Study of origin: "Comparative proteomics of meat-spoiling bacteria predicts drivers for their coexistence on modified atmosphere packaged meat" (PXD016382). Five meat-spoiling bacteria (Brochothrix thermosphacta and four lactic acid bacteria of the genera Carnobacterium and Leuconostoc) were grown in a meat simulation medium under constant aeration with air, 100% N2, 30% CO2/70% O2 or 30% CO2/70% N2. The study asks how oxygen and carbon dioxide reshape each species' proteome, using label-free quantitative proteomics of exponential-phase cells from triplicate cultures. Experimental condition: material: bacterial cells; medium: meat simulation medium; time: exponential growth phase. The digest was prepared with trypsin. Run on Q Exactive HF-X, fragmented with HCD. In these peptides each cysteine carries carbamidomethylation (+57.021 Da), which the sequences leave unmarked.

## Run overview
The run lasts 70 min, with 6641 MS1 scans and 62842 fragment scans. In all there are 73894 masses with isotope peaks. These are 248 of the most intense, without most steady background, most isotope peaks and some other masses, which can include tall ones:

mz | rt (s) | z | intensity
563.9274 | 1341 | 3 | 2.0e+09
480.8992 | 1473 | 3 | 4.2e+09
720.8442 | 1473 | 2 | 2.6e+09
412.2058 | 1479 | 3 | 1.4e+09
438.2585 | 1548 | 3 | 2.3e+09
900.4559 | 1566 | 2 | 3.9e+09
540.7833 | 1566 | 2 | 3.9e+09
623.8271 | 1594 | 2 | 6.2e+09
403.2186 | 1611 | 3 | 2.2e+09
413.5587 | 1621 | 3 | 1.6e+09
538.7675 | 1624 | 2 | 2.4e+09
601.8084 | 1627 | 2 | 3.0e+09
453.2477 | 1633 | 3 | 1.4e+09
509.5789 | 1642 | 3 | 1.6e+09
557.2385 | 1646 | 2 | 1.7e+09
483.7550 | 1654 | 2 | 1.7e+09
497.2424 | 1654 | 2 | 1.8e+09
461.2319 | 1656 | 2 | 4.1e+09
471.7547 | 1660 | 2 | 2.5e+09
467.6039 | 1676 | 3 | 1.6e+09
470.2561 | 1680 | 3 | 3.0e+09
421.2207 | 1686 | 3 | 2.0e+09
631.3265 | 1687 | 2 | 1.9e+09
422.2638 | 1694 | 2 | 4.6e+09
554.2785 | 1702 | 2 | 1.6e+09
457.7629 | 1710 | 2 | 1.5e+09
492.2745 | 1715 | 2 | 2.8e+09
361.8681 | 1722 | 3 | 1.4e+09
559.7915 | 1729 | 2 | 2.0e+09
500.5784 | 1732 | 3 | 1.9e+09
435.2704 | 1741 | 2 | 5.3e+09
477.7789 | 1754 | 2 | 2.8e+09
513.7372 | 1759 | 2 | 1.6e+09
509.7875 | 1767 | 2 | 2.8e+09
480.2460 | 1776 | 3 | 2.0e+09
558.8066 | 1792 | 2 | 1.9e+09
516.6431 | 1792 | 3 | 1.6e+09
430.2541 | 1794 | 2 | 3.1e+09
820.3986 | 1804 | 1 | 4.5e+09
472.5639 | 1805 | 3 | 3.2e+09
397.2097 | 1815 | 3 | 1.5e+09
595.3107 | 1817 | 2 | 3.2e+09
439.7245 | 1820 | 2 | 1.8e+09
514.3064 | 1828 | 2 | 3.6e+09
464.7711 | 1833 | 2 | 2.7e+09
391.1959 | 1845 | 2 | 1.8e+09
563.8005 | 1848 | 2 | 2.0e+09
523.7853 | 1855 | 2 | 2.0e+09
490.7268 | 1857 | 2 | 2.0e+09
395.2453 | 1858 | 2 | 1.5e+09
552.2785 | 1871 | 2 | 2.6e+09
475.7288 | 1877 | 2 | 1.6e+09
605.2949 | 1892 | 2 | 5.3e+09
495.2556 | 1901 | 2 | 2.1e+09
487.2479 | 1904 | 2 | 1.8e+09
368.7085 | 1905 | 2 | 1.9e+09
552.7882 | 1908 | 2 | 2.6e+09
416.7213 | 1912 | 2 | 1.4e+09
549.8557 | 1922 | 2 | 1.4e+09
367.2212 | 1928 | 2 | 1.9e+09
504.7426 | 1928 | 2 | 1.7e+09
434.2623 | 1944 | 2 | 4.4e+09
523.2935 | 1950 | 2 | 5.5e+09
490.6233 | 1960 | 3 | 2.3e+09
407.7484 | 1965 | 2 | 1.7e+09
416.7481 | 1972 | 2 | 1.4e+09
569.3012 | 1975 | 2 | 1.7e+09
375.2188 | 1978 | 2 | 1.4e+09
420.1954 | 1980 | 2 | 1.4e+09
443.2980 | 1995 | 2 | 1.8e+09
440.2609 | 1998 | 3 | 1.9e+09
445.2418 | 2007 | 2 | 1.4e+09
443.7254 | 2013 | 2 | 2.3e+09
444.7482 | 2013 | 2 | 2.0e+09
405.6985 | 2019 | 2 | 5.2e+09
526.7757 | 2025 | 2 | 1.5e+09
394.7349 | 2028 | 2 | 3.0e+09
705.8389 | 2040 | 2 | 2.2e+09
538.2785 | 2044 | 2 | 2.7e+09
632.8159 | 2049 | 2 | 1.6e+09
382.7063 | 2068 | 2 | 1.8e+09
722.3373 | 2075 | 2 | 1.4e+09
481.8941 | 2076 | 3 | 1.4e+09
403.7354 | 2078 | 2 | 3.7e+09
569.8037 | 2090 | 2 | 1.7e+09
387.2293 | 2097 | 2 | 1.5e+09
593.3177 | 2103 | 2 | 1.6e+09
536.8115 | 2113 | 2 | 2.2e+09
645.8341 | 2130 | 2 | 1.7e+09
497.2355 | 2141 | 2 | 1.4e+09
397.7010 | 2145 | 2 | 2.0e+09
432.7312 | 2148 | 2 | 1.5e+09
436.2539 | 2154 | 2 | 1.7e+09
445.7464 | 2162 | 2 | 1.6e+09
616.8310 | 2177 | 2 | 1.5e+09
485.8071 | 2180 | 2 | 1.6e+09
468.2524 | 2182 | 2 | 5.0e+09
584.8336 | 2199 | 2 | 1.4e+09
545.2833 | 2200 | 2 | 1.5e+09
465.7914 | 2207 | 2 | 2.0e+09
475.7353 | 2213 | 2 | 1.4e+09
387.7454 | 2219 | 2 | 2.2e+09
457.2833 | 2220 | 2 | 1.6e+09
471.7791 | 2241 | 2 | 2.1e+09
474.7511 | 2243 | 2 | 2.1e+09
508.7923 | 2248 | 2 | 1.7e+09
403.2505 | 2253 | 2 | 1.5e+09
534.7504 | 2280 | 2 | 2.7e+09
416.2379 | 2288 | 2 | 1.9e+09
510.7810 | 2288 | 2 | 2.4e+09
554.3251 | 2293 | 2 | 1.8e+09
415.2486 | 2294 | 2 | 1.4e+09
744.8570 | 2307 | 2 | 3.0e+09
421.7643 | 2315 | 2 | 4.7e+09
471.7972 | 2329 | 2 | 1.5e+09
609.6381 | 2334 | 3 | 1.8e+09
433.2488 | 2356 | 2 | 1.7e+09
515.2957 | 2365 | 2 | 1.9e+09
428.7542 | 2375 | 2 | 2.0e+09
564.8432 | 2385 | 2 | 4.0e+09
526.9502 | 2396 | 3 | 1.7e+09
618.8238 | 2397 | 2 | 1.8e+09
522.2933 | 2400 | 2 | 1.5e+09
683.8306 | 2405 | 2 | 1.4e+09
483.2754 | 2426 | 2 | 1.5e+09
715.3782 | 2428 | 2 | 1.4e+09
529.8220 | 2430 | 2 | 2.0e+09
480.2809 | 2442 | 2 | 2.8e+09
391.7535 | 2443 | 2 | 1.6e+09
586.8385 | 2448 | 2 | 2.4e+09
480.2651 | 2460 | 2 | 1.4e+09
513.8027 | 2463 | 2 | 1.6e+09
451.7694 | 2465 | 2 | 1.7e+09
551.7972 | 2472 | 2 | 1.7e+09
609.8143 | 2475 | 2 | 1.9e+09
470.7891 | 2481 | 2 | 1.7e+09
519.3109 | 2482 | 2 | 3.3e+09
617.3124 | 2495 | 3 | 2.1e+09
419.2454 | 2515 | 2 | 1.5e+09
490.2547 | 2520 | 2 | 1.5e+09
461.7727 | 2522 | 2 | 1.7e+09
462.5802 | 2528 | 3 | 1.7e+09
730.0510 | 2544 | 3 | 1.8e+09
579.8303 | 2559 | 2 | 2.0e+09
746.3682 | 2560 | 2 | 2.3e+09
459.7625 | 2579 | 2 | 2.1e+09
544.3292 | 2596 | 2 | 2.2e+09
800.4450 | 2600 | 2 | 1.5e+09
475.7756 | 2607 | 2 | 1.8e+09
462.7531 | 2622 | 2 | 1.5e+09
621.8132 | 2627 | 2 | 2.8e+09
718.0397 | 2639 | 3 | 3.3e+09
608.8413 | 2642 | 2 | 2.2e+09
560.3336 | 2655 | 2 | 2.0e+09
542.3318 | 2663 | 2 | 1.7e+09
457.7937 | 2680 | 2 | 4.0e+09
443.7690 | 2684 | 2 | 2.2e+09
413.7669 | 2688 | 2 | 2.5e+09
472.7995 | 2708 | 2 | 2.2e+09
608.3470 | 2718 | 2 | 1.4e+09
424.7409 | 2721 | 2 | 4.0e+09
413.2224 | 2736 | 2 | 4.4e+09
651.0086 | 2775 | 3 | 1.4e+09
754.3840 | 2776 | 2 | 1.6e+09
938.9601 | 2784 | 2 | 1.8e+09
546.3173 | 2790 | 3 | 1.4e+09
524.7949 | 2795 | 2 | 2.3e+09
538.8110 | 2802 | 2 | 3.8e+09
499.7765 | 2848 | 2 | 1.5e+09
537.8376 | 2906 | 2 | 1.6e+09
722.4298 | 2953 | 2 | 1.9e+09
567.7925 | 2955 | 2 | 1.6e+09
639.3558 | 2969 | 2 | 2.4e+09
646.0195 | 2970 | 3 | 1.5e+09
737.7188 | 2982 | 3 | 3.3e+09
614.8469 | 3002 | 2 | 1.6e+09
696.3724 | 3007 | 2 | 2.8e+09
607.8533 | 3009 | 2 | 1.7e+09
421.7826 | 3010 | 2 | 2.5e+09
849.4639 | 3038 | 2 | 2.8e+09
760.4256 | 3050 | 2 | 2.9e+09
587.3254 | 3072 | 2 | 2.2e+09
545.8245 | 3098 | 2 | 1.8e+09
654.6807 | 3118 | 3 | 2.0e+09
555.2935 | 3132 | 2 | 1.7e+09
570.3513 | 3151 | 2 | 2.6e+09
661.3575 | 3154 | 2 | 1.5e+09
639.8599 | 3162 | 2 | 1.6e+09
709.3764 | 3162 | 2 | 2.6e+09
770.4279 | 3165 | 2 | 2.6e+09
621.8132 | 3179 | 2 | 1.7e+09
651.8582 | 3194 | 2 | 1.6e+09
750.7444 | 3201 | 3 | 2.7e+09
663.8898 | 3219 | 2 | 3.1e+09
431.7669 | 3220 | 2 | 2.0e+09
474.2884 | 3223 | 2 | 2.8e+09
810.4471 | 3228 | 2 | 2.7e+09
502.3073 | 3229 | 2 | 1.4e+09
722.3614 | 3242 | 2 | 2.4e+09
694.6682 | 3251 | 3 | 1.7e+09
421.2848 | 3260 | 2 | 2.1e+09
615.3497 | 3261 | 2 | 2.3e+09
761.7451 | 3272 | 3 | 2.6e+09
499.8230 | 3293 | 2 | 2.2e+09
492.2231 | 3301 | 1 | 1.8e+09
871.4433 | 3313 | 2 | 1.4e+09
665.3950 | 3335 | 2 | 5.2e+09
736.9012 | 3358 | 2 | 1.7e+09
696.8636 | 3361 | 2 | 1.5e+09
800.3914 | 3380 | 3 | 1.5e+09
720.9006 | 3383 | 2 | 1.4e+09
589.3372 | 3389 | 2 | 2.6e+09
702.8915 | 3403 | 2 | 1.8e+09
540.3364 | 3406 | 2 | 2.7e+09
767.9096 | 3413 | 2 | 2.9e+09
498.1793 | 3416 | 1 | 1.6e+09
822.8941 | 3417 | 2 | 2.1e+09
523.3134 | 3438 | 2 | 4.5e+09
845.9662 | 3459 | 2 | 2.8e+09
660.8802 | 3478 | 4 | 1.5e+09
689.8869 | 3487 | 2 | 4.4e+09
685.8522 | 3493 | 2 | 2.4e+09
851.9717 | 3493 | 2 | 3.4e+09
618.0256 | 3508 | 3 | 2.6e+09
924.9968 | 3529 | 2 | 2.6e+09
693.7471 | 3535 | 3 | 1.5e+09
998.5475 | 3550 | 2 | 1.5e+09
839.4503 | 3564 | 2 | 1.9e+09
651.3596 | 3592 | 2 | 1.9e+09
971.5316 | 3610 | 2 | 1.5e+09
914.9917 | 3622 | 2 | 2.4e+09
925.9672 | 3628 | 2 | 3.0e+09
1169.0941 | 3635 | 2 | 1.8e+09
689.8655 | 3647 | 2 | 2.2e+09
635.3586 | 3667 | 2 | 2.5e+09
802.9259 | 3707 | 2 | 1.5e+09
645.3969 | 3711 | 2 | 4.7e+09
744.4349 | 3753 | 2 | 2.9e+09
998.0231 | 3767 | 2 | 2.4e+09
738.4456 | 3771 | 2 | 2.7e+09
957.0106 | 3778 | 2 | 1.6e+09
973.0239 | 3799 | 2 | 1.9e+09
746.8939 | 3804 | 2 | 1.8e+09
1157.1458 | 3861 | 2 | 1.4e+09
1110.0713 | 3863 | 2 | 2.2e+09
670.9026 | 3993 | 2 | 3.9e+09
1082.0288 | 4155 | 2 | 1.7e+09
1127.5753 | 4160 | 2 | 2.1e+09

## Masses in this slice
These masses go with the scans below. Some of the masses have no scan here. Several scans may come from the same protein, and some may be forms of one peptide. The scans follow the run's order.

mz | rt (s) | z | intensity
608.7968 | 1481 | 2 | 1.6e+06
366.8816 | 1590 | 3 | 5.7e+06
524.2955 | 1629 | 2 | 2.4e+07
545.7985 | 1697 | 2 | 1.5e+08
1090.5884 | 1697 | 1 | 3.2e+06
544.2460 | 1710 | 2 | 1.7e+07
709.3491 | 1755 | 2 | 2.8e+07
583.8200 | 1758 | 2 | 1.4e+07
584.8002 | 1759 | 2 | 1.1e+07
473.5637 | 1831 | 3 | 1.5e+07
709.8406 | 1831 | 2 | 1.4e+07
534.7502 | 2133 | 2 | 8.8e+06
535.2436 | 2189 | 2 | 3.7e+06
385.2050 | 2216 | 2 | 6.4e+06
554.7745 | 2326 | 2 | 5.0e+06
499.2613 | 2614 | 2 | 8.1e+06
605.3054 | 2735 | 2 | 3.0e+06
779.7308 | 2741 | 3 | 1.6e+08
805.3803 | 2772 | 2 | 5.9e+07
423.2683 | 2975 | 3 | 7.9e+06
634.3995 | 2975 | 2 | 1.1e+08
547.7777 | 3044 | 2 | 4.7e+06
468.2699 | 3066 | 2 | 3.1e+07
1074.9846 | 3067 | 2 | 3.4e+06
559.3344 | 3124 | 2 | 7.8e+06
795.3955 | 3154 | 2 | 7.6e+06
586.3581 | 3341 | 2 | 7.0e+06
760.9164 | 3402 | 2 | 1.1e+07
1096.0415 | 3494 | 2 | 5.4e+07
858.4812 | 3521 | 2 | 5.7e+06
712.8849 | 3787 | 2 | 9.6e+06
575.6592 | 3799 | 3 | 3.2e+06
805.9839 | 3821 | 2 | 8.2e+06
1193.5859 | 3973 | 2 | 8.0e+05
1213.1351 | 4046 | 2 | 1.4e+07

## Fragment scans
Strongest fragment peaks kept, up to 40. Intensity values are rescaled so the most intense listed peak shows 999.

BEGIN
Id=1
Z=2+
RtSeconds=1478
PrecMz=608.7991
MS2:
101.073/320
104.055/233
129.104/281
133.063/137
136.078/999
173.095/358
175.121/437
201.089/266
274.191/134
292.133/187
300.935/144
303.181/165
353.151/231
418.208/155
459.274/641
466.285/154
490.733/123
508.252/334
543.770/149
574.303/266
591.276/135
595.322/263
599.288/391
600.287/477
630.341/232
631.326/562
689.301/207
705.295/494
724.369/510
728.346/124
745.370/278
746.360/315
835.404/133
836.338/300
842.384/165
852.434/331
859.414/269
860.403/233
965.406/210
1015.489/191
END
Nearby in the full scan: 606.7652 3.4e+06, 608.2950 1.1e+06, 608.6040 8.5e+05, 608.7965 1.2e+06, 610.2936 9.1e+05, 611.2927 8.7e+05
Rank 1: EAYQEEYRK with an M+1 precursor (confident)
From: Cation:proton antiporter (RAK27_03795, A0AAW9JQL1)
Peak assignments:
Imm-Y 136.078
y5 724.369
prec-H2O++ 599.288
a2 173.095
y7++ 508.252
y6 852.434
Imm-Q 101.073
y1-H2O 129.104
b2 201.089
y4 595.322
y7 1015.489
y6-NH3++ 418.208
y3 466.285
y8++ 543.770
y6-NH3 835.404

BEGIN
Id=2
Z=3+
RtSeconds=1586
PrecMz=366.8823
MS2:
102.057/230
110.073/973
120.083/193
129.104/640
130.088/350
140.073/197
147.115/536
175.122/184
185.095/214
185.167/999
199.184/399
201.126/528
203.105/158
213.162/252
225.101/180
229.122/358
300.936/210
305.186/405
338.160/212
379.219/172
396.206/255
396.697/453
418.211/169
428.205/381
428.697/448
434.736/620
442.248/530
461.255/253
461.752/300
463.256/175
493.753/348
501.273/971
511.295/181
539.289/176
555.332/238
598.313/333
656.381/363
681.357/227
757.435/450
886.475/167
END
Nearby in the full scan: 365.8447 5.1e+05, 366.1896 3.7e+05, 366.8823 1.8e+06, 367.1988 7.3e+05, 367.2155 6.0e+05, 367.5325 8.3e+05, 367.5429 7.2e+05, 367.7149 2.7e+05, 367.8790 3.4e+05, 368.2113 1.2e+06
Rank 1: IVETTIHSAK (confident)
From: DNA alkylation repair protein (RAK27_04515, A0AAW9K033)
Peak assignments:
a2 185.167
Imm-H 110.073
y1-H2O 129.104
y8-H2O++ 434.736
y1 147.115
y4 442.248
y2-NH3 201.126
y7 757.435
y3 305.186
y6 656.381
internal-VE 229.122
y1-NH3 130.088
b2 213.162
y5 555.332
Imm-E 102.057
internal-TT-H2O 185.095
internal-HS 225.101
y7++ 379.219
y8 886.475
internal-TT 203.105

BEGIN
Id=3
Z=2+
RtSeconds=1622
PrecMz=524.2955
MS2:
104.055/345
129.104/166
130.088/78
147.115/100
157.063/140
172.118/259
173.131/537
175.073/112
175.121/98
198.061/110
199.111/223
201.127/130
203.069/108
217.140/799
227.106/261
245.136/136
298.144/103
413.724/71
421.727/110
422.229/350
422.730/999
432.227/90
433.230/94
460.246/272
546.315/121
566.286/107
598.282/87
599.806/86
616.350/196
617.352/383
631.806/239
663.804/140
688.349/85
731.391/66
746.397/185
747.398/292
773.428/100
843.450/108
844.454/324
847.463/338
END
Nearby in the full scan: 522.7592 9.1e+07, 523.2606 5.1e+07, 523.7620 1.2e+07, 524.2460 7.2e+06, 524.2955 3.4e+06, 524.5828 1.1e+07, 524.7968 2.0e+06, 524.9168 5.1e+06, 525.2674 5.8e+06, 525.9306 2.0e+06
Rank 1: SIGSAEDLKK (tentative)
From: Permease prefix domain 1-containing protein (RAK27_10015, A0AAW9K6X4), if the peptide is right
Peak assignments:
a2 173.131
y8 847.463
b2 201.127
y1 147.115
y1-NH3 130.088

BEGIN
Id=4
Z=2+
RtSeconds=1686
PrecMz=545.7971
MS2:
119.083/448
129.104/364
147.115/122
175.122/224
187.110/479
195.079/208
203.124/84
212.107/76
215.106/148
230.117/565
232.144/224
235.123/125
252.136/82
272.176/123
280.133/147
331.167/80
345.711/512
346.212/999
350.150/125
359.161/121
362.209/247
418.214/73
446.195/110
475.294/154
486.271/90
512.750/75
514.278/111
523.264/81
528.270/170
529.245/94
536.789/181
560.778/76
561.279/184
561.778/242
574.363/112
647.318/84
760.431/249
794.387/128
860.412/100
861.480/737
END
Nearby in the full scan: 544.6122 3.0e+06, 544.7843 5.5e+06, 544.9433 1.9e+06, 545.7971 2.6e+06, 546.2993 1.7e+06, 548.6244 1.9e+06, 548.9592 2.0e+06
Rank 1: TQTGEVLSQK (confident)
From: Sugar-phosphatase (yidA, A0AAW9JXU7)
Peak assignments:
y8 861.480
b2 230.117
y1-H2O 129.104
y7 760.431
y3 362.209
prec-H2O++ 536.789
y4 475.294
y1 147.115
y5 574.363
y9-H2O++ 486.271
b3 331.167
b2-H2O 212.107

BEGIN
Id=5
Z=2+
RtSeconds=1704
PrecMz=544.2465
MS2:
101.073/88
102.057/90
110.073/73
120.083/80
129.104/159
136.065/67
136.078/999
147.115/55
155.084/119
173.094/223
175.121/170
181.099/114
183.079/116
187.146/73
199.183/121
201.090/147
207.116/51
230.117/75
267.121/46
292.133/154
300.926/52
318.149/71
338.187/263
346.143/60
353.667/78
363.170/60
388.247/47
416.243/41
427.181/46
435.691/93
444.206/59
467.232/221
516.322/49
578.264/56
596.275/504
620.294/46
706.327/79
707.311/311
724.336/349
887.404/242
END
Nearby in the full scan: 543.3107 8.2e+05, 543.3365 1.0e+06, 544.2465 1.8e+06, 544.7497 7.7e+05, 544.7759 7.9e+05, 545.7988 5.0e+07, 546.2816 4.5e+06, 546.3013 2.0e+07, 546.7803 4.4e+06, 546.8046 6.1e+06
Rank 1: EAYQEEYR (confident)
From: Cation:proton antiporter (RAK27_03795, A0AAW9JQL1)
Peak assignments:
Imm-Y 136.078
y4 596.275
y5 724.336
y5-NH3 707.311
y2 338.187
y6 887.404
a2 173.094
y3 467.232
y1 175.121
internal-YQ 292.133
b2 201.090
b2-H2O 183.079
y6-NH3++ 435.691
a1 102.057
Imm-Q 101.073
y5-H2O 706.327
y5-H2O++ 353.667
b3-H2O 346.143
internal-AYQ 363.170
y6++ 444.206
y4-H2O 578.264

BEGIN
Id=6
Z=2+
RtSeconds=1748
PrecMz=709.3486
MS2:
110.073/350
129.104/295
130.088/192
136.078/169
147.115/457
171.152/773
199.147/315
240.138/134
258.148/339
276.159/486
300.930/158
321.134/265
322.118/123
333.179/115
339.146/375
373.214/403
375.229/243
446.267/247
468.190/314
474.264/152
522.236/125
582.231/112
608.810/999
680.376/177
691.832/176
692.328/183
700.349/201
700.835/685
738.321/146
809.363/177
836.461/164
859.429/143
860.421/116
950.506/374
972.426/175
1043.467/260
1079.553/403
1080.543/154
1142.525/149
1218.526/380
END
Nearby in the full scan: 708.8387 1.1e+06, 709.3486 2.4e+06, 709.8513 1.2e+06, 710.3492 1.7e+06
Rank 1: SNHENGVAYAVEK (confident)
From: Sugar-phosphatase (yidA, A0AAW9JXU7)
Peak assignments:
y11++ 608.810
prec-NH3++ 700.835
y2 276.159
y1 147.115
y10 1079.553
b3 339.146
y9 950.506
Imm-H 110.073
y2-H2O 258.148
b4 468.190
y1-H2O 129.104
b3-H2O 321.134
b10 1043.467
y4 446.267
y3 375.229
prec-H2O++ 700.349
y1-NH3 130.088
y6 680.376
b8 809.363
b9 972.426
Imm-Y 136.078
y8 836.461
b7 738.321
b10++ 522.236
b3-NH3 322.118
b5 582.231

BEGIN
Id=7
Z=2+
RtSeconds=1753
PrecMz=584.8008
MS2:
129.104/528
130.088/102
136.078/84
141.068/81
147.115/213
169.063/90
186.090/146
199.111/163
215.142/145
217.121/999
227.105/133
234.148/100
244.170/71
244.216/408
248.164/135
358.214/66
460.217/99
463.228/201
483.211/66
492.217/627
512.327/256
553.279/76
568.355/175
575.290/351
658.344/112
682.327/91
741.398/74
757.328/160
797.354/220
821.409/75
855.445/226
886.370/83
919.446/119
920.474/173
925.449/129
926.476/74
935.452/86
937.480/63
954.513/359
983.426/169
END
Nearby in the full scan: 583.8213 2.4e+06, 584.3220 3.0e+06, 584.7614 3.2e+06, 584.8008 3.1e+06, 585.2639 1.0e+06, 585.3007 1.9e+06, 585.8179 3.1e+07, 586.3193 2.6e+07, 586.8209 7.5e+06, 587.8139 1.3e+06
Rank 1: RLQMEYNSK (confident)
From: Cation:proton antiporter (RAK27_03795, A0AAW9JQL1)
Peak assignments:
y2-NH3 217.121
y1-H2O 129.104
y1 147.115
b5 658.344
y1-NH3 130.088
y2 234.148
b7 935.452
Imm-Y 136.078
b6 821.409

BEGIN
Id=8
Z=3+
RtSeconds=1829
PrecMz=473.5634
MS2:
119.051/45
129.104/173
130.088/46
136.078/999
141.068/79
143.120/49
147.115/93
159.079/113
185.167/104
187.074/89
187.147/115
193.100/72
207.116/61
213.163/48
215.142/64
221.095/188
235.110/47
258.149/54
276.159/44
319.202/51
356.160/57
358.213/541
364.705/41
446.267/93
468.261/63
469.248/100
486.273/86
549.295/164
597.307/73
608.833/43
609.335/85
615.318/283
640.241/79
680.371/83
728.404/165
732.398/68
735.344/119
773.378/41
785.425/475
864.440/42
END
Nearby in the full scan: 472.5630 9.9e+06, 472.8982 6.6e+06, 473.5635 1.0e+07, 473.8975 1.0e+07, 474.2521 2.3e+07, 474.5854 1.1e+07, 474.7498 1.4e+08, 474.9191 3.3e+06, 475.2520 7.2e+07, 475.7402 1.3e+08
Compared with scan 6, the neutral mass is about 0.99 Da heavier. Shared peaks include scan 6's y1, y2, y4 and y6.
Rank 1: SNHEN[+0.9840]GVAYAVEK (leaning) or SN[+0.9840]HENGVAYAVEK (doubtful)
The doubt is over which residue is modified.
From: Sugar-phosphatase (yidA, A0AAW9JXU7)
Peak assignments, taking the likeliest candidate:
Imm-Y 136.078
y1-H2O 129.104
y1 147.115
y4 446.267
y5 609.335
y6 680.371
b6 640.241
y2-H2O 258.149
y1-NH3 130.088
y2 276.159

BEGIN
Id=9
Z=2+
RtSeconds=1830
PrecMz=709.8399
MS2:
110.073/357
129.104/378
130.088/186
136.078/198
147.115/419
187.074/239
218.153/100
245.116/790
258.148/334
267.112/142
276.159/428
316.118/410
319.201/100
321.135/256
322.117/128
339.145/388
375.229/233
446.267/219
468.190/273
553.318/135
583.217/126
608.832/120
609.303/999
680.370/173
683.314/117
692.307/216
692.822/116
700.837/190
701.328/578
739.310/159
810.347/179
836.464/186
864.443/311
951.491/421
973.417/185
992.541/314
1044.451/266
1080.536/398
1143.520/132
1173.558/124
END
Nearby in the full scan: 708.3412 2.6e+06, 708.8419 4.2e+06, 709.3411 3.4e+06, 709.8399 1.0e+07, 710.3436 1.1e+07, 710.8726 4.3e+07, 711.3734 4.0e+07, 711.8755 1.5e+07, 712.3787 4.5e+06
Compared with scan 6, the neutral mass is about 0.98 Da heavier. Shared peaks include that scan's b3, b4, y1, y2, y3, y4, y6 and y8. Moved by the same mass: scan 6's b5 to 583.217, b7 to 739.310, b8 to 810.347, b9 to 973.417, b10 to 1044.451.
Rank 1: SNHEN[+0.9840]GVAYAVEK (confident)
From: Sugar-phosphatase (yidA, A0AAW9JXU7)
Peak assignments:
y11++ 609.303
prec-NH3++ 701.328
y2 276.159
y9 951.491
y1 147.115
y10 1080.536
b3 339.145
y1-H2O 129.104
Imm-H 110.073
y2-H2O 258.148
b4 468.190
b10 1044.451
b3-H2O 321.135
y3 375.229
y4 446.267
Imm-Y 136.078
prec-H2O++ 700.837
y1-NH3 130.088
y8 836.464
b9 973.417
b8 810.347
y6 680.370
b7 739.310
internal-HE 267.112
b11 1143.520
b3-NH3 322.117
b5 583.217

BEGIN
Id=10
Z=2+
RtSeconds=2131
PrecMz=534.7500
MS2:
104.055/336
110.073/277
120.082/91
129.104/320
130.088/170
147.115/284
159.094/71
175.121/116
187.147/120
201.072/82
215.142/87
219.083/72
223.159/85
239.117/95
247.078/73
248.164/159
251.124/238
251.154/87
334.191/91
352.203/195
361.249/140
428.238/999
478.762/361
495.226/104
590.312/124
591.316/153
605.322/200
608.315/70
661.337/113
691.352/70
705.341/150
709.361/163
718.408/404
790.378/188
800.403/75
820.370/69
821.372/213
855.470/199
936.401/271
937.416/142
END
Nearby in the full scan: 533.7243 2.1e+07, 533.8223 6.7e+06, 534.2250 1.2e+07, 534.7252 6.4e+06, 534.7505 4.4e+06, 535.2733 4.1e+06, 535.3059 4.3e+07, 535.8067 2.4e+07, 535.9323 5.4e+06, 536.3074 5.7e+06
Rank 1: MFENGDISR (fairly confident)
From: Cation:proton antiporter (RAK27_03795, A0AAW9JQL1)
Peak assignments:
Imm-M 104.055
a2 251.124
y7 790.378
y1 175.121
y6 661.337
Imm-F 120.082

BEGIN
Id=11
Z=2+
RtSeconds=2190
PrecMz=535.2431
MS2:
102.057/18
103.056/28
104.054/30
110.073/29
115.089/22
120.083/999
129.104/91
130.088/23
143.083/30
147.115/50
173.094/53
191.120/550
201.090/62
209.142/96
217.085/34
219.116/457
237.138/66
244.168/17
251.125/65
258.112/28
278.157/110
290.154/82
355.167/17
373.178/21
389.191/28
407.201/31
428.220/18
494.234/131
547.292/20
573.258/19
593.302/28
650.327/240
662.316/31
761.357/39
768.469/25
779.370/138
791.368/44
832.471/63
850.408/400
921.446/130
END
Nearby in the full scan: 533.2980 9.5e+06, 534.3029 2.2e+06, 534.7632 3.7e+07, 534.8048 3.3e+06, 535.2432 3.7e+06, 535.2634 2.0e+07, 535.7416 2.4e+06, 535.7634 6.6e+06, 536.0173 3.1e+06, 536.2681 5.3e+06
Rank 1: unidentified

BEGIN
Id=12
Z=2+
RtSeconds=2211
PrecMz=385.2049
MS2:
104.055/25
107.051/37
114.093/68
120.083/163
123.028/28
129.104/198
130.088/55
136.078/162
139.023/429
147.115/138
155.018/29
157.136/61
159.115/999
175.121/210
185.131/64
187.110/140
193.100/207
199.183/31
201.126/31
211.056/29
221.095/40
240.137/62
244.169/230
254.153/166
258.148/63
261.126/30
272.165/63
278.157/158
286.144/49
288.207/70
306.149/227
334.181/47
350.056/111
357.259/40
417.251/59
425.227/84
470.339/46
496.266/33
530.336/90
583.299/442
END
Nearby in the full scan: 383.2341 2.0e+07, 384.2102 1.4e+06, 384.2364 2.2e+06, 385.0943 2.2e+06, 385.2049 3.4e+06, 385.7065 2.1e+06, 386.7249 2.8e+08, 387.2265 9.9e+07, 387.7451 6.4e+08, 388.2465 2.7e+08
Rank 1: SVSAFMK (confident)
From: Cation:proton antiporter (RAK27_03795, A0AAW9JQL1)
Peak assignments:
a2 159.115
y5 583.299
internal-SAF 306.149
y1-H2O 129.104
Imm-F 120.083
y2 278.157
b2 187.110
y1 147.115
y3 425.227
internal-VSA 258.148
internal-VSA-H2O 240.137
y1-NH3 130.088
y4 496.266
Imm-M 104.055

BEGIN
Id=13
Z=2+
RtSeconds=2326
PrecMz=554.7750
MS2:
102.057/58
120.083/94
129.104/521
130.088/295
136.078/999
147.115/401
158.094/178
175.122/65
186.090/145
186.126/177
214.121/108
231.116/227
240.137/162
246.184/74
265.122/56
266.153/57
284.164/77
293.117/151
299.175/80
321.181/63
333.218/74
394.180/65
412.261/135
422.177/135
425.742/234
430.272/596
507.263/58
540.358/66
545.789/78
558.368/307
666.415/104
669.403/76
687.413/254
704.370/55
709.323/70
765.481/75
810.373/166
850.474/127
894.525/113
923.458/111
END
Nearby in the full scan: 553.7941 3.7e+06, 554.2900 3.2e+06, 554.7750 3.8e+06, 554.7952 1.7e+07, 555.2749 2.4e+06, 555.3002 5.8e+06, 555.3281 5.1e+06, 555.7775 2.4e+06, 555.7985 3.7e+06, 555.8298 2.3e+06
Rank 1: NALTSDWSSK (confident)
From: Cation:proton antiporter (RAK27_03795, A0AAW9JQL1)
Peak assignments:
y1-H2O 129.104
y1 147.115
y1-NH3 130.088
a2 158.094
y7 810.373
b2 186.090
y8 923.458
b3 299.175
y6 709.323
y3 321.181
y4 507.263

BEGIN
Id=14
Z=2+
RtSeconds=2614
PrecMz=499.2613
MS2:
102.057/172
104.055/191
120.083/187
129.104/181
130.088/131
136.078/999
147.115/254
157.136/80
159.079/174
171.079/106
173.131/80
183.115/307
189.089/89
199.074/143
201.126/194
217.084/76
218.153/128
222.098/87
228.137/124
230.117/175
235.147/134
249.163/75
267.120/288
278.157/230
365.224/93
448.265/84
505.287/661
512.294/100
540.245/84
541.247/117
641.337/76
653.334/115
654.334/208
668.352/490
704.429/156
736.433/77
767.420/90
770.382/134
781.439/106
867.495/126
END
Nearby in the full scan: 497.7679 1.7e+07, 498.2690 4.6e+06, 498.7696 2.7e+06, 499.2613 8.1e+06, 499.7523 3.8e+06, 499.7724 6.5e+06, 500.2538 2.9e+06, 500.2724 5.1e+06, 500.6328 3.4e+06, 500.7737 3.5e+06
Rank 1: ESLYGGIMK (confident)
From: Sugar-phosphatase (yidA, A0AAW9JXU7)
Peak assignments:
Imm-Y 136.078
y5 505.287
y6 668.352
internal-SL-H2O 183.115
y1 147.115
y2 278.157
internal-SL 201.126
Imm-M 104.055
y1-H2O 129.104
a1 102.057
b2-H2O 199.074
y1-NH3 130.088
internal-GGI 228.137
y7 781.439
a2 189.089
y4 448.265
internal-SL-CO 173.131
b2 217.084

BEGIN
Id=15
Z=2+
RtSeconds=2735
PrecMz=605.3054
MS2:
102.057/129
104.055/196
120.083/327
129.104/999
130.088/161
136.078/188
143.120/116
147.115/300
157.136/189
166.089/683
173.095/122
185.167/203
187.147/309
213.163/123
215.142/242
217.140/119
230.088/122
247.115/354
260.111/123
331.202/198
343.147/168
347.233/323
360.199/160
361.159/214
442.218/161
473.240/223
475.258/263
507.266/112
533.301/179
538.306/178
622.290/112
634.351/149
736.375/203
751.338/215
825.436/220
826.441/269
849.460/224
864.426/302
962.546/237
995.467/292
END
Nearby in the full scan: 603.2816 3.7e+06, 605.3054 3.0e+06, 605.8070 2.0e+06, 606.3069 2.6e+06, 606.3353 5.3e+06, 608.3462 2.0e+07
Rank 1: LTMLENMTEK (confident)
From: Permease prefix domain 1-containing protein (RAK27_10015, A0AAW9K6X4)
Peak assignments:
y1-H2O 129.104
a2 187.147
y7 864.426
y1 147.115
y8 995.467
b2 215.142
y6 751.338
Imm-M 104.055
y1-NH3 130.088
Imm-E 102.057
y5 622.290
Likely co-fragmented peptide: VM[+15.9949]IIFNPSSGK [z=2] - b2 247.115, b3 360.199, y5 475.258, y7 736.375, y8 849.460, y9 962.546

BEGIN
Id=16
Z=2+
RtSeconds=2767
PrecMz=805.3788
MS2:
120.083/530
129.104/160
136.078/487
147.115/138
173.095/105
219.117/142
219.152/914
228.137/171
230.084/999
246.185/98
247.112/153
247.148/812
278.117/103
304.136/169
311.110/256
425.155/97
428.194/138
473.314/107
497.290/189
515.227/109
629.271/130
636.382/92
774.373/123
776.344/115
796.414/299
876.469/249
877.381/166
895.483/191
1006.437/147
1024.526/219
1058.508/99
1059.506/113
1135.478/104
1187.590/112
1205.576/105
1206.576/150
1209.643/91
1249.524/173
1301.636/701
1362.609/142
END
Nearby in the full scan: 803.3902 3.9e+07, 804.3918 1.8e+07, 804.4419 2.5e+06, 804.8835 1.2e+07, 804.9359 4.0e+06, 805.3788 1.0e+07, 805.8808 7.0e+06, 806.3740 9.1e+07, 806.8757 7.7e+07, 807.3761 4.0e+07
Rank 1: FVLNEETFNSHSNA with an M+1 precursor (confident)
From: Sugar-phosphatase (yidA, A0AAW9JXU7)
Peak assignments:
a2 219.152
b2 247.148
Imm-F 120.083
y11 1249.524
y9 1006.437
y12 1362.609
y4 428.194
y6 629.271
y7 776.344
y5 515.227
y10 1135.478

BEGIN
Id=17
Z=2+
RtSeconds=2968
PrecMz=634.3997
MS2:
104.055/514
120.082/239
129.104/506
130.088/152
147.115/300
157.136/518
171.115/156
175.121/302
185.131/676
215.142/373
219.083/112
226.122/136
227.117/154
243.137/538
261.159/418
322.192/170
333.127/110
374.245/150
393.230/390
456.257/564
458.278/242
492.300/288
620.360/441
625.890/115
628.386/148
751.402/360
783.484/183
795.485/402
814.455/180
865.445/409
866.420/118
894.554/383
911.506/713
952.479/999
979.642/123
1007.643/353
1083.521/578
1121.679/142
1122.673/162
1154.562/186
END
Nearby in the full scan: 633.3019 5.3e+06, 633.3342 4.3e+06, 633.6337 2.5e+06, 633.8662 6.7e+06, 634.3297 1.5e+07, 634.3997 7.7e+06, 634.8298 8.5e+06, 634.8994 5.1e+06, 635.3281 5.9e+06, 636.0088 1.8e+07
Rank 1: SRPVLLEVLNK (fairly confident)
From: Sugar-phosphatase (yidA, A0AAW9JXU7)
Peak assignments:
y1-H2O 129.104
y2 261.159
b7 795.485
b8 894.554
b9 1007.643
y1 147.115
b10 isotope 1122.673
b2-NH3 227.117
y1-NH3 130.088
y3 374.245
b10 1121.679
a9 979.642
prec-NH3++ 625.890

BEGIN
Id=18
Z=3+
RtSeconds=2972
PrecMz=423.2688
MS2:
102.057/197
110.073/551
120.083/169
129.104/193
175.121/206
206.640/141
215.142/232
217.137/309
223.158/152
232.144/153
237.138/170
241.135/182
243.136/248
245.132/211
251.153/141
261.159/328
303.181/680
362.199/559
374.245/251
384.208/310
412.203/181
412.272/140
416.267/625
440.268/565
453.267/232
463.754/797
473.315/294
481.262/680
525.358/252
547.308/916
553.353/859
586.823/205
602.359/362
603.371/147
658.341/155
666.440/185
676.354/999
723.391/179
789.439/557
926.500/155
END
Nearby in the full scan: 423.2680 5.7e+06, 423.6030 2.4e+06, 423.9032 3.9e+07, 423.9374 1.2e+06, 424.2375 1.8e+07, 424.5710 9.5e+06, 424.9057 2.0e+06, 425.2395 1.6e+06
Rank 1: SRPVLLEVLNK (confident)
From: Sugar-phosphatase (yidA, A0AAW9JXU7)
Peak assignments:
b5 553.353
b4 440.268
y5 602.359
y2 261.159
y4 473.315
a5 525.358
y3 374.245
Imm-E 102.057
y1-H2O 129.104
b6 666.440
a4 412.272
Likely co-fragmented peptide: PFVHIEMLAGR [z=3] - y1 175.121, y2 232.144, b2 245.132, y3 303.181, y4 416.267, b4 481.262, y5 547.308, y6 676.354, b6 723.391, y7 789.439, y8 926.500

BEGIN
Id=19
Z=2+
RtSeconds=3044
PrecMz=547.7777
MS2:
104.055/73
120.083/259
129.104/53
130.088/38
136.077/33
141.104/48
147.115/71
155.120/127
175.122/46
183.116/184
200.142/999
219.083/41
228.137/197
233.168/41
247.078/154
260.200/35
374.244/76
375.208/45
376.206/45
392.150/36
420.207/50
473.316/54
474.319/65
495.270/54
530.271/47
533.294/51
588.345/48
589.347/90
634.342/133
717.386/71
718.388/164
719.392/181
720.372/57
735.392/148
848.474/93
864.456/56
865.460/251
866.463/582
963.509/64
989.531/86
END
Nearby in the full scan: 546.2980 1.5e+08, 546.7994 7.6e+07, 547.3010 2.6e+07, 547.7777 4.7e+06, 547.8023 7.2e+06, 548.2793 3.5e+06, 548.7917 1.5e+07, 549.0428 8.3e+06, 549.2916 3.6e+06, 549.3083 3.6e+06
Rank 1: MDLTTIMNR (confident)
From: DNA alkylation repair protein (RAK27_04515, A0AAW9K033)
Peak assignments:
b2 247.078
y6 735.392
y5 634.342
y7 848.474
Imm-M 104.055
y6-H2O 717.386
y8 963.509
y4 533.294
y3 420.207
y1 175.122
a2 219.083
Likely co-fragmented peptide: NLFEDVNIK [z=2] - y1 147.115, b2 228.137, y2 260.200, y3 374.244, b3 375.208, y4 473.316, y5 588.345, y7 864.456

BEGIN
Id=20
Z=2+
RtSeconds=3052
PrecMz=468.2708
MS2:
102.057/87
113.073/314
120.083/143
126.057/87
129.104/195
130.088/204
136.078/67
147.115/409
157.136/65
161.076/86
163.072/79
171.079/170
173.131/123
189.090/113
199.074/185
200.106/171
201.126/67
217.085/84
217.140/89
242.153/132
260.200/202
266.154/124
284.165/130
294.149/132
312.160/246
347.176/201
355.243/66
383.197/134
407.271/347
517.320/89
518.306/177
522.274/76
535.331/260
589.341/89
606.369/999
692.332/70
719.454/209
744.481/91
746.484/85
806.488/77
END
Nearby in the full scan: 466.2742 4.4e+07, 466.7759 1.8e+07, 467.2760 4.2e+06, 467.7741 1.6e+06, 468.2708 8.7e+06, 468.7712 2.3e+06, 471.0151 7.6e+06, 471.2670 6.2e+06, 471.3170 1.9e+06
Rank 1: ESIAQFLK (confident)
From: Cation:proton antiporter (RAK27_03795, A0AAW9JQL1)
Peak assignments:
y5 606.369
y1 147.115
y3 407.271
y4 535.331
b3-H2O 312.160
y6 719.454
y1-NH3 130.088
y2 260.200
internal-AQF 347.176
y1-H2O 129.104
b2-H2O 199.074
y4-NH3 518.306
internal-AQ 200.106
Imm-F 120.083
b4-H2O 383.197
internal-SI-CO 173.131
a2 189.090
y5-NH3 589.341
y4-H2O 517.320
a1 102.057
b2 217.085
y7 806.488
internal-SI 201.126

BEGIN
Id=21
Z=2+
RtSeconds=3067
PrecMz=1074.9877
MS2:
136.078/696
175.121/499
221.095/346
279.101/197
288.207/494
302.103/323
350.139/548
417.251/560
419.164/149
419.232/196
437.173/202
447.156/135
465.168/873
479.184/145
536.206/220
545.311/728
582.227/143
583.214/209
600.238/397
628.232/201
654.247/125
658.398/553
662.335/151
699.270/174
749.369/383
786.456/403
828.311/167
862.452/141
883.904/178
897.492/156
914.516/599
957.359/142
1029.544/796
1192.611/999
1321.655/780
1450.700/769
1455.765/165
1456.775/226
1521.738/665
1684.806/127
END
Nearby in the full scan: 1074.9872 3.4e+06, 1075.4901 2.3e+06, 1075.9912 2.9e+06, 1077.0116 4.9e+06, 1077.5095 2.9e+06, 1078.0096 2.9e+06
Rank 1: YGEDYAEEYDQQLQELR (confident)
From: Cation:proton antiporter (RAK27_03795, A0AAW9JQL1)
Peak assignments:
y9 1192.611
b4 465.168
y8 1029.544
y10 1321.655
y11 1450.700
y4 545.311
Imm-Y 136.078
y12 1521.738
y7 914.516
y3 417.251
y5 658.398
b3 350.139
y1 175.121
y2 288.207
y6 786.456
a5 600.238
b2 221.095
internal-GED 302.103
internal-EYDQ 536.206
a4 437.173
b5 628.232
internal-DY 279.101
b6 699.270
b7 828.311
y7-NH3 897.492
internal-EDYA 479.184
b8 957.359
b4-H2O 447.156
y13 1684.806

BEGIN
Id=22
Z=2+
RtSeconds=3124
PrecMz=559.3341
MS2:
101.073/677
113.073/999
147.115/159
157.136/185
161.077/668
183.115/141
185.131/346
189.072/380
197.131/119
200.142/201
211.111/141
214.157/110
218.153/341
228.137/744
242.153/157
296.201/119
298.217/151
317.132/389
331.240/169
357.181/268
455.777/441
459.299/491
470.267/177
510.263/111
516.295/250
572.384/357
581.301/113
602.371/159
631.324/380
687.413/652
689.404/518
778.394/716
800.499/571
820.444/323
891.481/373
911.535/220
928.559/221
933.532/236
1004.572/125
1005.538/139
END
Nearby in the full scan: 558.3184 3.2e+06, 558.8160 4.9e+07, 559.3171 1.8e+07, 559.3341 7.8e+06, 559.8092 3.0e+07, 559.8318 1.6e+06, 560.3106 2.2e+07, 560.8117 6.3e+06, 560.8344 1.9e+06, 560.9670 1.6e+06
Rank 1: IALMSGLTGVR (confident)
From: Cation:proton antiporter (RAK27_03795, A0AAW9JQL1)
Peak assignments:
y7 689.404
b2 185.131
y8 820.444
b5 516.295
y9 933.532
a2 157.136
y6 602.371
b3 298.217
y10 1004.572
Likely co-fragmented peptide: GMQLDLGAIAK [z=2] - y1 147.115, b2 189.072, y2 218.153, b3 317.132, y3 331.240, y5 459.299, y6 572.384, y7 687.413, y8 800.499, y9 928.559

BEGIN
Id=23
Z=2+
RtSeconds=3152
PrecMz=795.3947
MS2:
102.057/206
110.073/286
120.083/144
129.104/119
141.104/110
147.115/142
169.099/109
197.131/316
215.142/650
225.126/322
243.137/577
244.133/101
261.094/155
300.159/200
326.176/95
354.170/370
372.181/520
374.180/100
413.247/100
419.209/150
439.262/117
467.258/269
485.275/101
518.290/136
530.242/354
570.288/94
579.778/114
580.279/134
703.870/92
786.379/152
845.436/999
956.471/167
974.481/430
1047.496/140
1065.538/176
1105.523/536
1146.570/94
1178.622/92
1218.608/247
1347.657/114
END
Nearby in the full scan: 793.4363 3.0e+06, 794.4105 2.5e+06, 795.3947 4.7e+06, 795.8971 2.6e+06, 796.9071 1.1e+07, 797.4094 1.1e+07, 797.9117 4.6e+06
Rank 1: ELELMEPTELEEK (confident)
From: Permease prefix domain 1-containing protein (RAK27_10015, A0AAW9K6X4)
Peak assignments:
y7 845.436
a2 215.142
b2 243.137
y9 1105.523
b3 372.181
y8 974.481
b3-H2O 354.170
b2-H2O 225.126
b4-H2O 467.258
y10 1218.608
a1 102.057
y8-H2O 956.471
internal-ME 261.094
y1 147.115
y4 518.290
y1-H2O 129.104
y11 1347.657
internal-ELM 374.180
internal-PTELE 570.288
Likely co-fragmented peptide: IADLLDKEIFEER [z=2] - b3 300.159, b4 413.247, y4 580.279, y8 1065.538, y9 1178.622

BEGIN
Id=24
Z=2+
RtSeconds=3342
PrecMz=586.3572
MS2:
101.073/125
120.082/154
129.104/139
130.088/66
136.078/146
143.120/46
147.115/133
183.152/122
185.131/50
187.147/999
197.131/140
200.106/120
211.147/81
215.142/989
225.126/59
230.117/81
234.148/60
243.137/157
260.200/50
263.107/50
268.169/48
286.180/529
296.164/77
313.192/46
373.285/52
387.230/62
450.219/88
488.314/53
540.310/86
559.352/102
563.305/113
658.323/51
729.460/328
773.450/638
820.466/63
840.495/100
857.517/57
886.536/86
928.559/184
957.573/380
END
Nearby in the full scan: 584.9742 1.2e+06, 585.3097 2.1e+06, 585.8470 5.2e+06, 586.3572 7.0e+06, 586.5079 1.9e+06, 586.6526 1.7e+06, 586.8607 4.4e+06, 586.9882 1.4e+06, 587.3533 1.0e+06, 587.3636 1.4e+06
Rank 1: TIALPILTDSK (confident)
From: Cation:proton antiporter (RAK27_03795, A0AAW9JQL1)
Peak assignments:
a2 187.147
b2 215.142
y7 773.450
b3 286.180
y9 957.573
b2-H2O 197.131
y1-H2O 129.104
y1 147.115
internal-LP-CO 183.152
y5 563.305
internal-PILTD 540.310
y8 886.536
internal-LP 211.147
y1-NH3 130.088
y7++ 387.230
y2 234.148
internal-IA 185.131
b3-H2O 268.169

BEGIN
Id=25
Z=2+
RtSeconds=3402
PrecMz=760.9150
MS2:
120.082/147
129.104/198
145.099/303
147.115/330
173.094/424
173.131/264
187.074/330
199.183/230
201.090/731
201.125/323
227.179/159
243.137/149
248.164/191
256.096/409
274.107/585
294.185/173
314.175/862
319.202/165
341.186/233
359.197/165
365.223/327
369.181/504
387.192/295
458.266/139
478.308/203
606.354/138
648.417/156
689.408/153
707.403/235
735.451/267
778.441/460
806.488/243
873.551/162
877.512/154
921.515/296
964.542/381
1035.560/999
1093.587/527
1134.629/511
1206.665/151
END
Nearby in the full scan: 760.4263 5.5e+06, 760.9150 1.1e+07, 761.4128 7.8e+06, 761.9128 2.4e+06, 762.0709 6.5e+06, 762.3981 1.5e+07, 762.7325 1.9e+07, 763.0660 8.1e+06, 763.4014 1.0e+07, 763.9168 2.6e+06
Rank 1: GESLVNDASGLIAFK (confident)
From: Cation:proton antiporter (RAK27_03795, A0AAW9JQL1)
Peak assignments:
y10 1035.560
b3 274.107
y11 1134.629
b4-H2O 369.181
b3-H2O 256.096
b2 187.074
y1 147.115
y3 365.223
internal-SL 201.125
y9 921.515
b4 387.192
y7 735.451
internal-SL-CO 173.131
y8 806.488
internal-LI-CO 199.183
y4 478.308
y1-H2O 129.104
y2 294.185
a4 359.197
internal-LI 227.179
y6 648.417
Imm-F 120.082
Likely co-fragmented peptide: AELIESVATSTGLTK [z=2] - b2 201.090, y2 248.164, b3 314.175, y6 606.354, y7 707.403, y8 778.441, y9 877.512, y10 964.542, y11 1093.587

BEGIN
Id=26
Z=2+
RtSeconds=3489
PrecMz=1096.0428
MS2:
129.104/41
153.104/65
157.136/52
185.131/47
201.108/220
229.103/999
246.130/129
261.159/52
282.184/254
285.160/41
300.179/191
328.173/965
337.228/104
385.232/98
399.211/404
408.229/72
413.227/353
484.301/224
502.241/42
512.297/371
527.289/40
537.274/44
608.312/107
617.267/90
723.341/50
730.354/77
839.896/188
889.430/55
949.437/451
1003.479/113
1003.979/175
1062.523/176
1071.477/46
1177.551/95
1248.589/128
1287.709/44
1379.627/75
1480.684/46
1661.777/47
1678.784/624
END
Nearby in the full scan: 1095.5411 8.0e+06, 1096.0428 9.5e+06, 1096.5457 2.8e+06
Rank 1: ALPMVPTTMADLPEDAEFNK with an M+1 precursor (confident)
From: Sugar-phosphatase (yidA, A0AAW9JXU7)
Peak assignments:
internal-PM 229.103
internal-PMV 328.173
y15 1678.784
y8 949.437
b5 512.297
b4 413.227
b3 282.184
a5 484.301
internal-PM-CO 201.108
y15++ 839.896
y9 1062.523
y18++ isotope 1003.979
y11 1248.589
y18++ 1003.479
y5 608.312
a4 385.232
y10 1177.551
internal-PTTMAD 617.267
y12 1379.627
y3 408.229
y16++ 889.430
a2 157.136
y2 261.159
y6 723.341
b2 185.131
y13 1480.684
y4 537.274
internal-PTTMA 502.241
y1-H2O 129.104

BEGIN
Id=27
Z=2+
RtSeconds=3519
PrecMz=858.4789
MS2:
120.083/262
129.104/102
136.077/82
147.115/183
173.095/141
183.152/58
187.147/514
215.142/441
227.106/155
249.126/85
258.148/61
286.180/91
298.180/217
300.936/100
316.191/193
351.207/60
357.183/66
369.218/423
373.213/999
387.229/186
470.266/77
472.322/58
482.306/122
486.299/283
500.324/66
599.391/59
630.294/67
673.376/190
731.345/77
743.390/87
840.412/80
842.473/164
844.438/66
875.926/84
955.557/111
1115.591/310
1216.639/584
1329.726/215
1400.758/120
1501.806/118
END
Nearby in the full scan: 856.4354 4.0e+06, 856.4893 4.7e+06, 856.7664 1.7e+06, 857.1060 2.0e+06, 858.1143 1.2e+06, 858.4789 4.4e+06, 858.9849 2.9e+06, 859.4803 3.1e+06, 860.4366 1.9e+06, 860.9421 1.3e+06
Rank 1: TLTALTCINEILPEK (confident)
From: Carboxymuconolactone decarboxylase family protein (RAK27_17295, A0AAW9JXR4)
Peak assignments:
y3 373.213
y10 1216.639
a2 187.147
b2 215.142
b4-H2O 369.218
y9 1115.591
y4 486.299
b3-H2O 298.180
y11 1329.726
b3 316.191
b4 387.229
y1 147.115
y7 842.473
internal-PE 227.106
internal-TA 173.095
b5-H2O 482.306
y12 1400.758
y13 1501.806
y8 955.557
y1-H2O 129.104
internal-LTA 286.180
b7-H2O 743.390
internal-INEI 470.266
internal-INE 357.183
y2-H2O 258.148

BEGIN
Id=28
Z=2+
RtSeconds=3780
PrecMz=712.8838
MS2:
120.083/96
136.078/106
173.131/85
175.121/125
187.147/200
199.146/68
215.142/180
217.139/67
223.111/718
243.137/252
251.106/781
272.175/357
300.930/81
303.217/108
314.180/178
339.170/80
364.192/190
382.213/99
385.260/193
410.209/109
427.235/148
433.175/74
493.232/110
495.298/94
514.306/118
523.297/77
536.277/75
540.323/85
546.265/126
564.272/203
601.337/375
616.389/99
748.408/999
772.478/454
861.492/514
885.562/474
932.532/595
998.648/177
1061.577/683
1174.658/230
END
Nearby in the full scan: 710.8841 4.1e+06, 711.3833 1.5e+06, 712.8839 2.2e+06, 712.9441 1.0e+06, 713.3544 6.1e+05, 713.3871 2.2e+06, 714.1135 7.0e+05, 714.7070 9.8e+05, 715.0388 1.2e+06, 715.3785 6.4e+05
Rank 1: SYIEAIFSELPR (confident)
From: Permease prefix domain 1-containing protein (RAK27_10015, A0AAW9K6X4)
Peak assignments:
y6 748.408
b2 251.106
a2 223.111
y9 1061.577
y8 932.532
y7 861.492
y5 601.337
y2 272.175
internal-IE 243.137
y10 1174.658
b5 564.272
y3 385.260
b3 364.192
internal-IE-CO 215.142
b5-H2O 546.265
y1 175.121
y4 514.306
b4 493.232
Imm-Y 136.078
Imm-F 120.083
a5 536.277
Likely co-fragmented peptide: LGANAILGVSIAVAR [z=2] - b5 427.235, b6 540.323, y6 616.389, y8 772.478, y9 885.562, y10 998.648

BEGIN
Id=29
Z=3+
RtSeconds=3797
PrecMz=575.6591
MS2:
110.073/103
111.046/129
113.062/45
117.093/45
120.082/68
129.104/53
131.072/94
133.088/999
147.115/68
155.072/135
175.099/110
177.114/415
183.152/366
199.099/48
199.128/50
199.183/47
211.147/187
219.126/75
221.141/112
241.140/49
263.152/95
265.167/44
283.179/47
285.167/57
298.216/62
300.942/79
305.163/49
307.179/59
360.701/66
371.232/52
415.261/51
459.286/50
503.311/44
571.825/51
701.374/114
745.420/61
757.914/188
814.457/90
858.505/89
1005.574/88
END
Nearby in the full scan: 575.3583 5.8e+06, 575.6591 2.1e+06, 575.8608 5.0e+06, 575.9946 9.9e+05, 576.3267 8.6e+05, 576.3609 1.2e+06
Rank 1: PLLGMAHFLEELNLK (confident)
From: Sugar-phosphatase (yidA, A0AAW9JXU7)
Peak assignments:
a2 183.152
y13++ 757.914
b2 211.147
y12++ 701.374
Imm-H 110.073
y14++ 814.457
y7 858.505
y8 1005.574
Imm-F 120.082
y1 147.115
b7++ 360.701
y6 745.420
y1-H2O 129.104
y9++ 571.825

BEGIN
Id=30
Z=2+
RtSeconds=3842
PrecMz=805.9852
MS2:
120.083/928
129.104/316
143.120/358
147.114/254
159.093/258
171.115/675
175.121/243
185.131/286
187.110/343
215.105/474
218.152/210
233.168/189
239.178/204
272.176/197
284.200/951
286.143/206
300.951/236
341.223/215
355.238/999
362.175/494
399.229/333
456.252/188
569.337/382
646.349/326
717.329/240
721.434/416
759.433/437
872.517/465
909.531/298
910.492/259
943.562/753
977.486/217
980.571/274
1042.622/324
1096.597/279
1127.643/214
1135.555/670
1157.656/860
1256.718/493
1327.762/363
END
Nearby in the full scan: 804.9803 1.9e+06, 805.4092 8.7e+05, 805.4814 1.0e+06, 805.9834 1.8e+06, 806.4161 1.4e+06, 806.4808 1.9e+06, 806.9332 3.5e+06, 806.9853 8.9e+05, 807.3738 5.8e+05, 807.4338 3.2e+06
Rank 1: AVIAVDVAILDEAIAK (confident)
From: Sugar-phosphatase (yidA, A0AAW9JXU7)
Peak assignments:
b4 355.238
b3 284.200
y11 1157.656
y9 943.562
b2 171.115
y12 1256.718
internal-VD 215.105
y8 872.517
y7 759.433
b8-H2O 721.434
b6 569.337
y13 1327.762
a2 143.120
internal-VD-CO 187.110
internal-IAVD 399.229
y6 646.349
y10 1042.622
y1-H2O 129.104
internal-IA 185.131
y1 147.114
y2 218.152
internal-AVD 286.143

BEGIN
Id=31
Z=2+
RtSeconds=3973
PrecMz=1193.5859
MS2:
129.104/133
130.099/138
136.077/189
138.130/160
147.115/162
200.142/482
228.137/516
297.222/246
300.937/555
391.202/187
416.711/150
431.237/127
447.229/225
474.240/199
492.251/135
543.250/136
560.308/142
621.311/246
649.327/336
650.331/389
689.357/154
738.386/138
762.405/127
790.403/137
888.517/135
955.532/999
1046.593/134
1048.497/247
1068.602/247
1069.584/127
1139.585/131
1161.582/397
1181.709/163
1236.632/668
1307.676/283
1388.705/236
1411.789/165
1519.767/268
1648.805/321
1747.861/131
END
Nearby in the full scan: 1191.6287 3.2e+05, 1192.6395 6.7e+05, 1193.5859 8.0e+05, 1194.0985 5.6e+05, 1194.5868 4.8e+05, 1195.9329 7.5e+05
Rank 1: NIYTFVEMNILEETELNGEK (fairly confident)
From: Fur family transcriptional regulator (RAK27_04890, A0AAW9K0D1)
Peak assignments:
b2 228.137
a2 200.142
y10 1161.582
y14 1648.805
y9 1048.497
b5-H2O 621.311
y12 1388.705
y4 447.229
b4-H2O 474.240
Imm-Y 136.077
b3 391.202
y1 147.115
y6 689.357
y5 560.308
b6 738.386
y7 790.403
b4 492.251
y1-H2O 129.104
y15 1747.861

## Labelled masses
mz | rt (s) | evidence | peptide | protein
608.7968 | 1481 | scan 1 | EAYQEEYRK with an M+1 precursor | Cation:proton antiporter (A0AAW9JQL1)
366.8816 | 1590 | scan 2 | IVETTIHSAK | DNA alkylation repair protein (A0AAW9K033)
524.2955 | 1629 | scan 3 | SIGSAEDLKK (uncertain) | Permease prefix domain 1-containing protein (A0AAW9K6X4), if the peptide is right
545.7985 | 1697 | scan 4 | TQTGEVLSQK | yidA
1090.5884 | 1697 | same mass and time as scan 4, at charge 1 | TQTGEVLSQK | yidA
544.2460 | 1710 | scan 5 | EAYQEEYR | Cation:proton antiporter (A0AAW9JQL1)
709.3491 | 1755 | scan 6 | SNHENGVAYAVEK | yidA
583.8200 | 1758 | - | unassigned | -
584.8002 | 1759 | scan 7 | RLQMEYNSK | Cation:proton antiporter (A0AAW9JQL1)
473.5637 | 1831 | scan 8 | SNHEN[+0.9840]GVAYAVEK (site uncertain) | yidA
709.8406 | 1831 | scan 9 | SNHEN[+0.9840]GVAYAVEK | yidA
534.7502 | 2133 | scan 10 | MFENGDISR | Cation:proton antiporter (A0AAW9JQL1)
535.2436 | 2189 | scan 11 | unassigned | -
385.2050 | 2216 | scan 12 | SVSAFMK | Cation:proton antiporter (A0AAW9JQL1)
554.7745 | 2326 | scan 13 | NALTSDWSSK | Cation:proton antiporter (A0AAW9JQL1)
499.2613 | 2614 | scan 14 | ESLYGGIMK | yidA
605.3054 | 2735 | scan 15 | LTMLENMTEK | Permease prefix domain 1-containing protein (A0AAW9K6X4)
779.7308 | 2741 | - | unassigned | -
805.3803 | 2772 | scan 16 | FVLNEETFNSHSNA with an M+1 precursor | yidA
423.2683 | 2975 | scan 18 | SRPVLLEVLNK | yidA
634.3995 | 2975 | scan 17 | SRPVLLEVLNK | yidA
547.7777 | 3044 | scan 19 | MDLTTIMNR | DNA alkylation repair protein (A0AAW9K033)
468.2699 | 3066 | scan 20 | ESIAQFLK | Cation:proton antiporter (A0AAW9JQL1)
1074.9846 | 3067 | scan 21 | YGEDYAEEYDQQLQELR | Cation:proton antiporter (A0AAW9JQL1)
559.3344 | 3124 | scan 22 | IALMSGLTGVR | Cation:proton antiporter (A0AAW9JQL1)
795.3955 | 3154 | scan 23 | ELELMEPTELEEK | Permease prefix domain 1-containing protein (A0AAW9K6X4)
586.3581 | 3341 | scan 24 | TIALPILTDSK | Cation:proton antiporter (A0AAW9JQL1)
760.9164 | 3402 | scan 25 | GESLVNDASGLIAFK | Cation:proton antiporter (A0AAW9JQL1)
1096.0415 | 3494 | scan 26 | ALPMVPTTMADLPEDAEFNK with an M+1 precursor | yidA
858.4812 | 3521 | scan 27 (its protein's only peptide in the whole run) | TLTALTCINEILPEK | Carboxymuconolactone decarboxylase family protein (A0AAW9JXR4) (rests on one peptide)
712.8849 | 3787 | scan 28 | SYIEAIFSELPR | Permease prefix domain 1-containing protein (A0AAW9K6X4)
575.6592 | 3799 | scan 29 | PLLGMAHFLEELNLK | yidA
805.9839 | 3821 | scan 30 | AVIAVDVAILDEAIAK | yidA
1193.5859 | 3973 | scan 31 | NIYTFVEMNILEETELNGEK | Fur family transcriptional regulator (A0AAW9K0D1)
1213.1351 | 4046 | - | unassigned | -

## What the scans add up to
- Scans 1, 5, 7, 10, 12, 13, 20, 21, 22, 24 and 25: 11 peptides of Cation:proton antiporter (RAK27_03795, A0AAW9JQL1). These scans cover residues 158-172, 363-373, 416-426, 495-511, 554-563, 589-597, 612-618, 649-665 and 679-687 of its 711 residues.
- Scans 2 and 19: 2 peptides of DNA alkylation repair protein (RAK27_04515, A0AAW9K033). These scans cover residues 1-9 and 156-165 of its 236 residues.
- Scans 4, 6, 8, 9, 14, 16, 17, 18, 26, 29 and 30: 8 peptides of Sugar-phosphatase (yidA, A0AAW9JXU7). These scans cover residues 45-59, 76-85, 124-168, 182-192 and 253-279 of its 279 residues.
- Scans 15, 23 and 28: 3 peptides of Permease prefix domain 1-containing protein (RAK27_10015, A0AAW9K6X4). These scans cover residues 6-17, 26-35 and 66-78 of its 215 residues. Scan 3 may belong here too.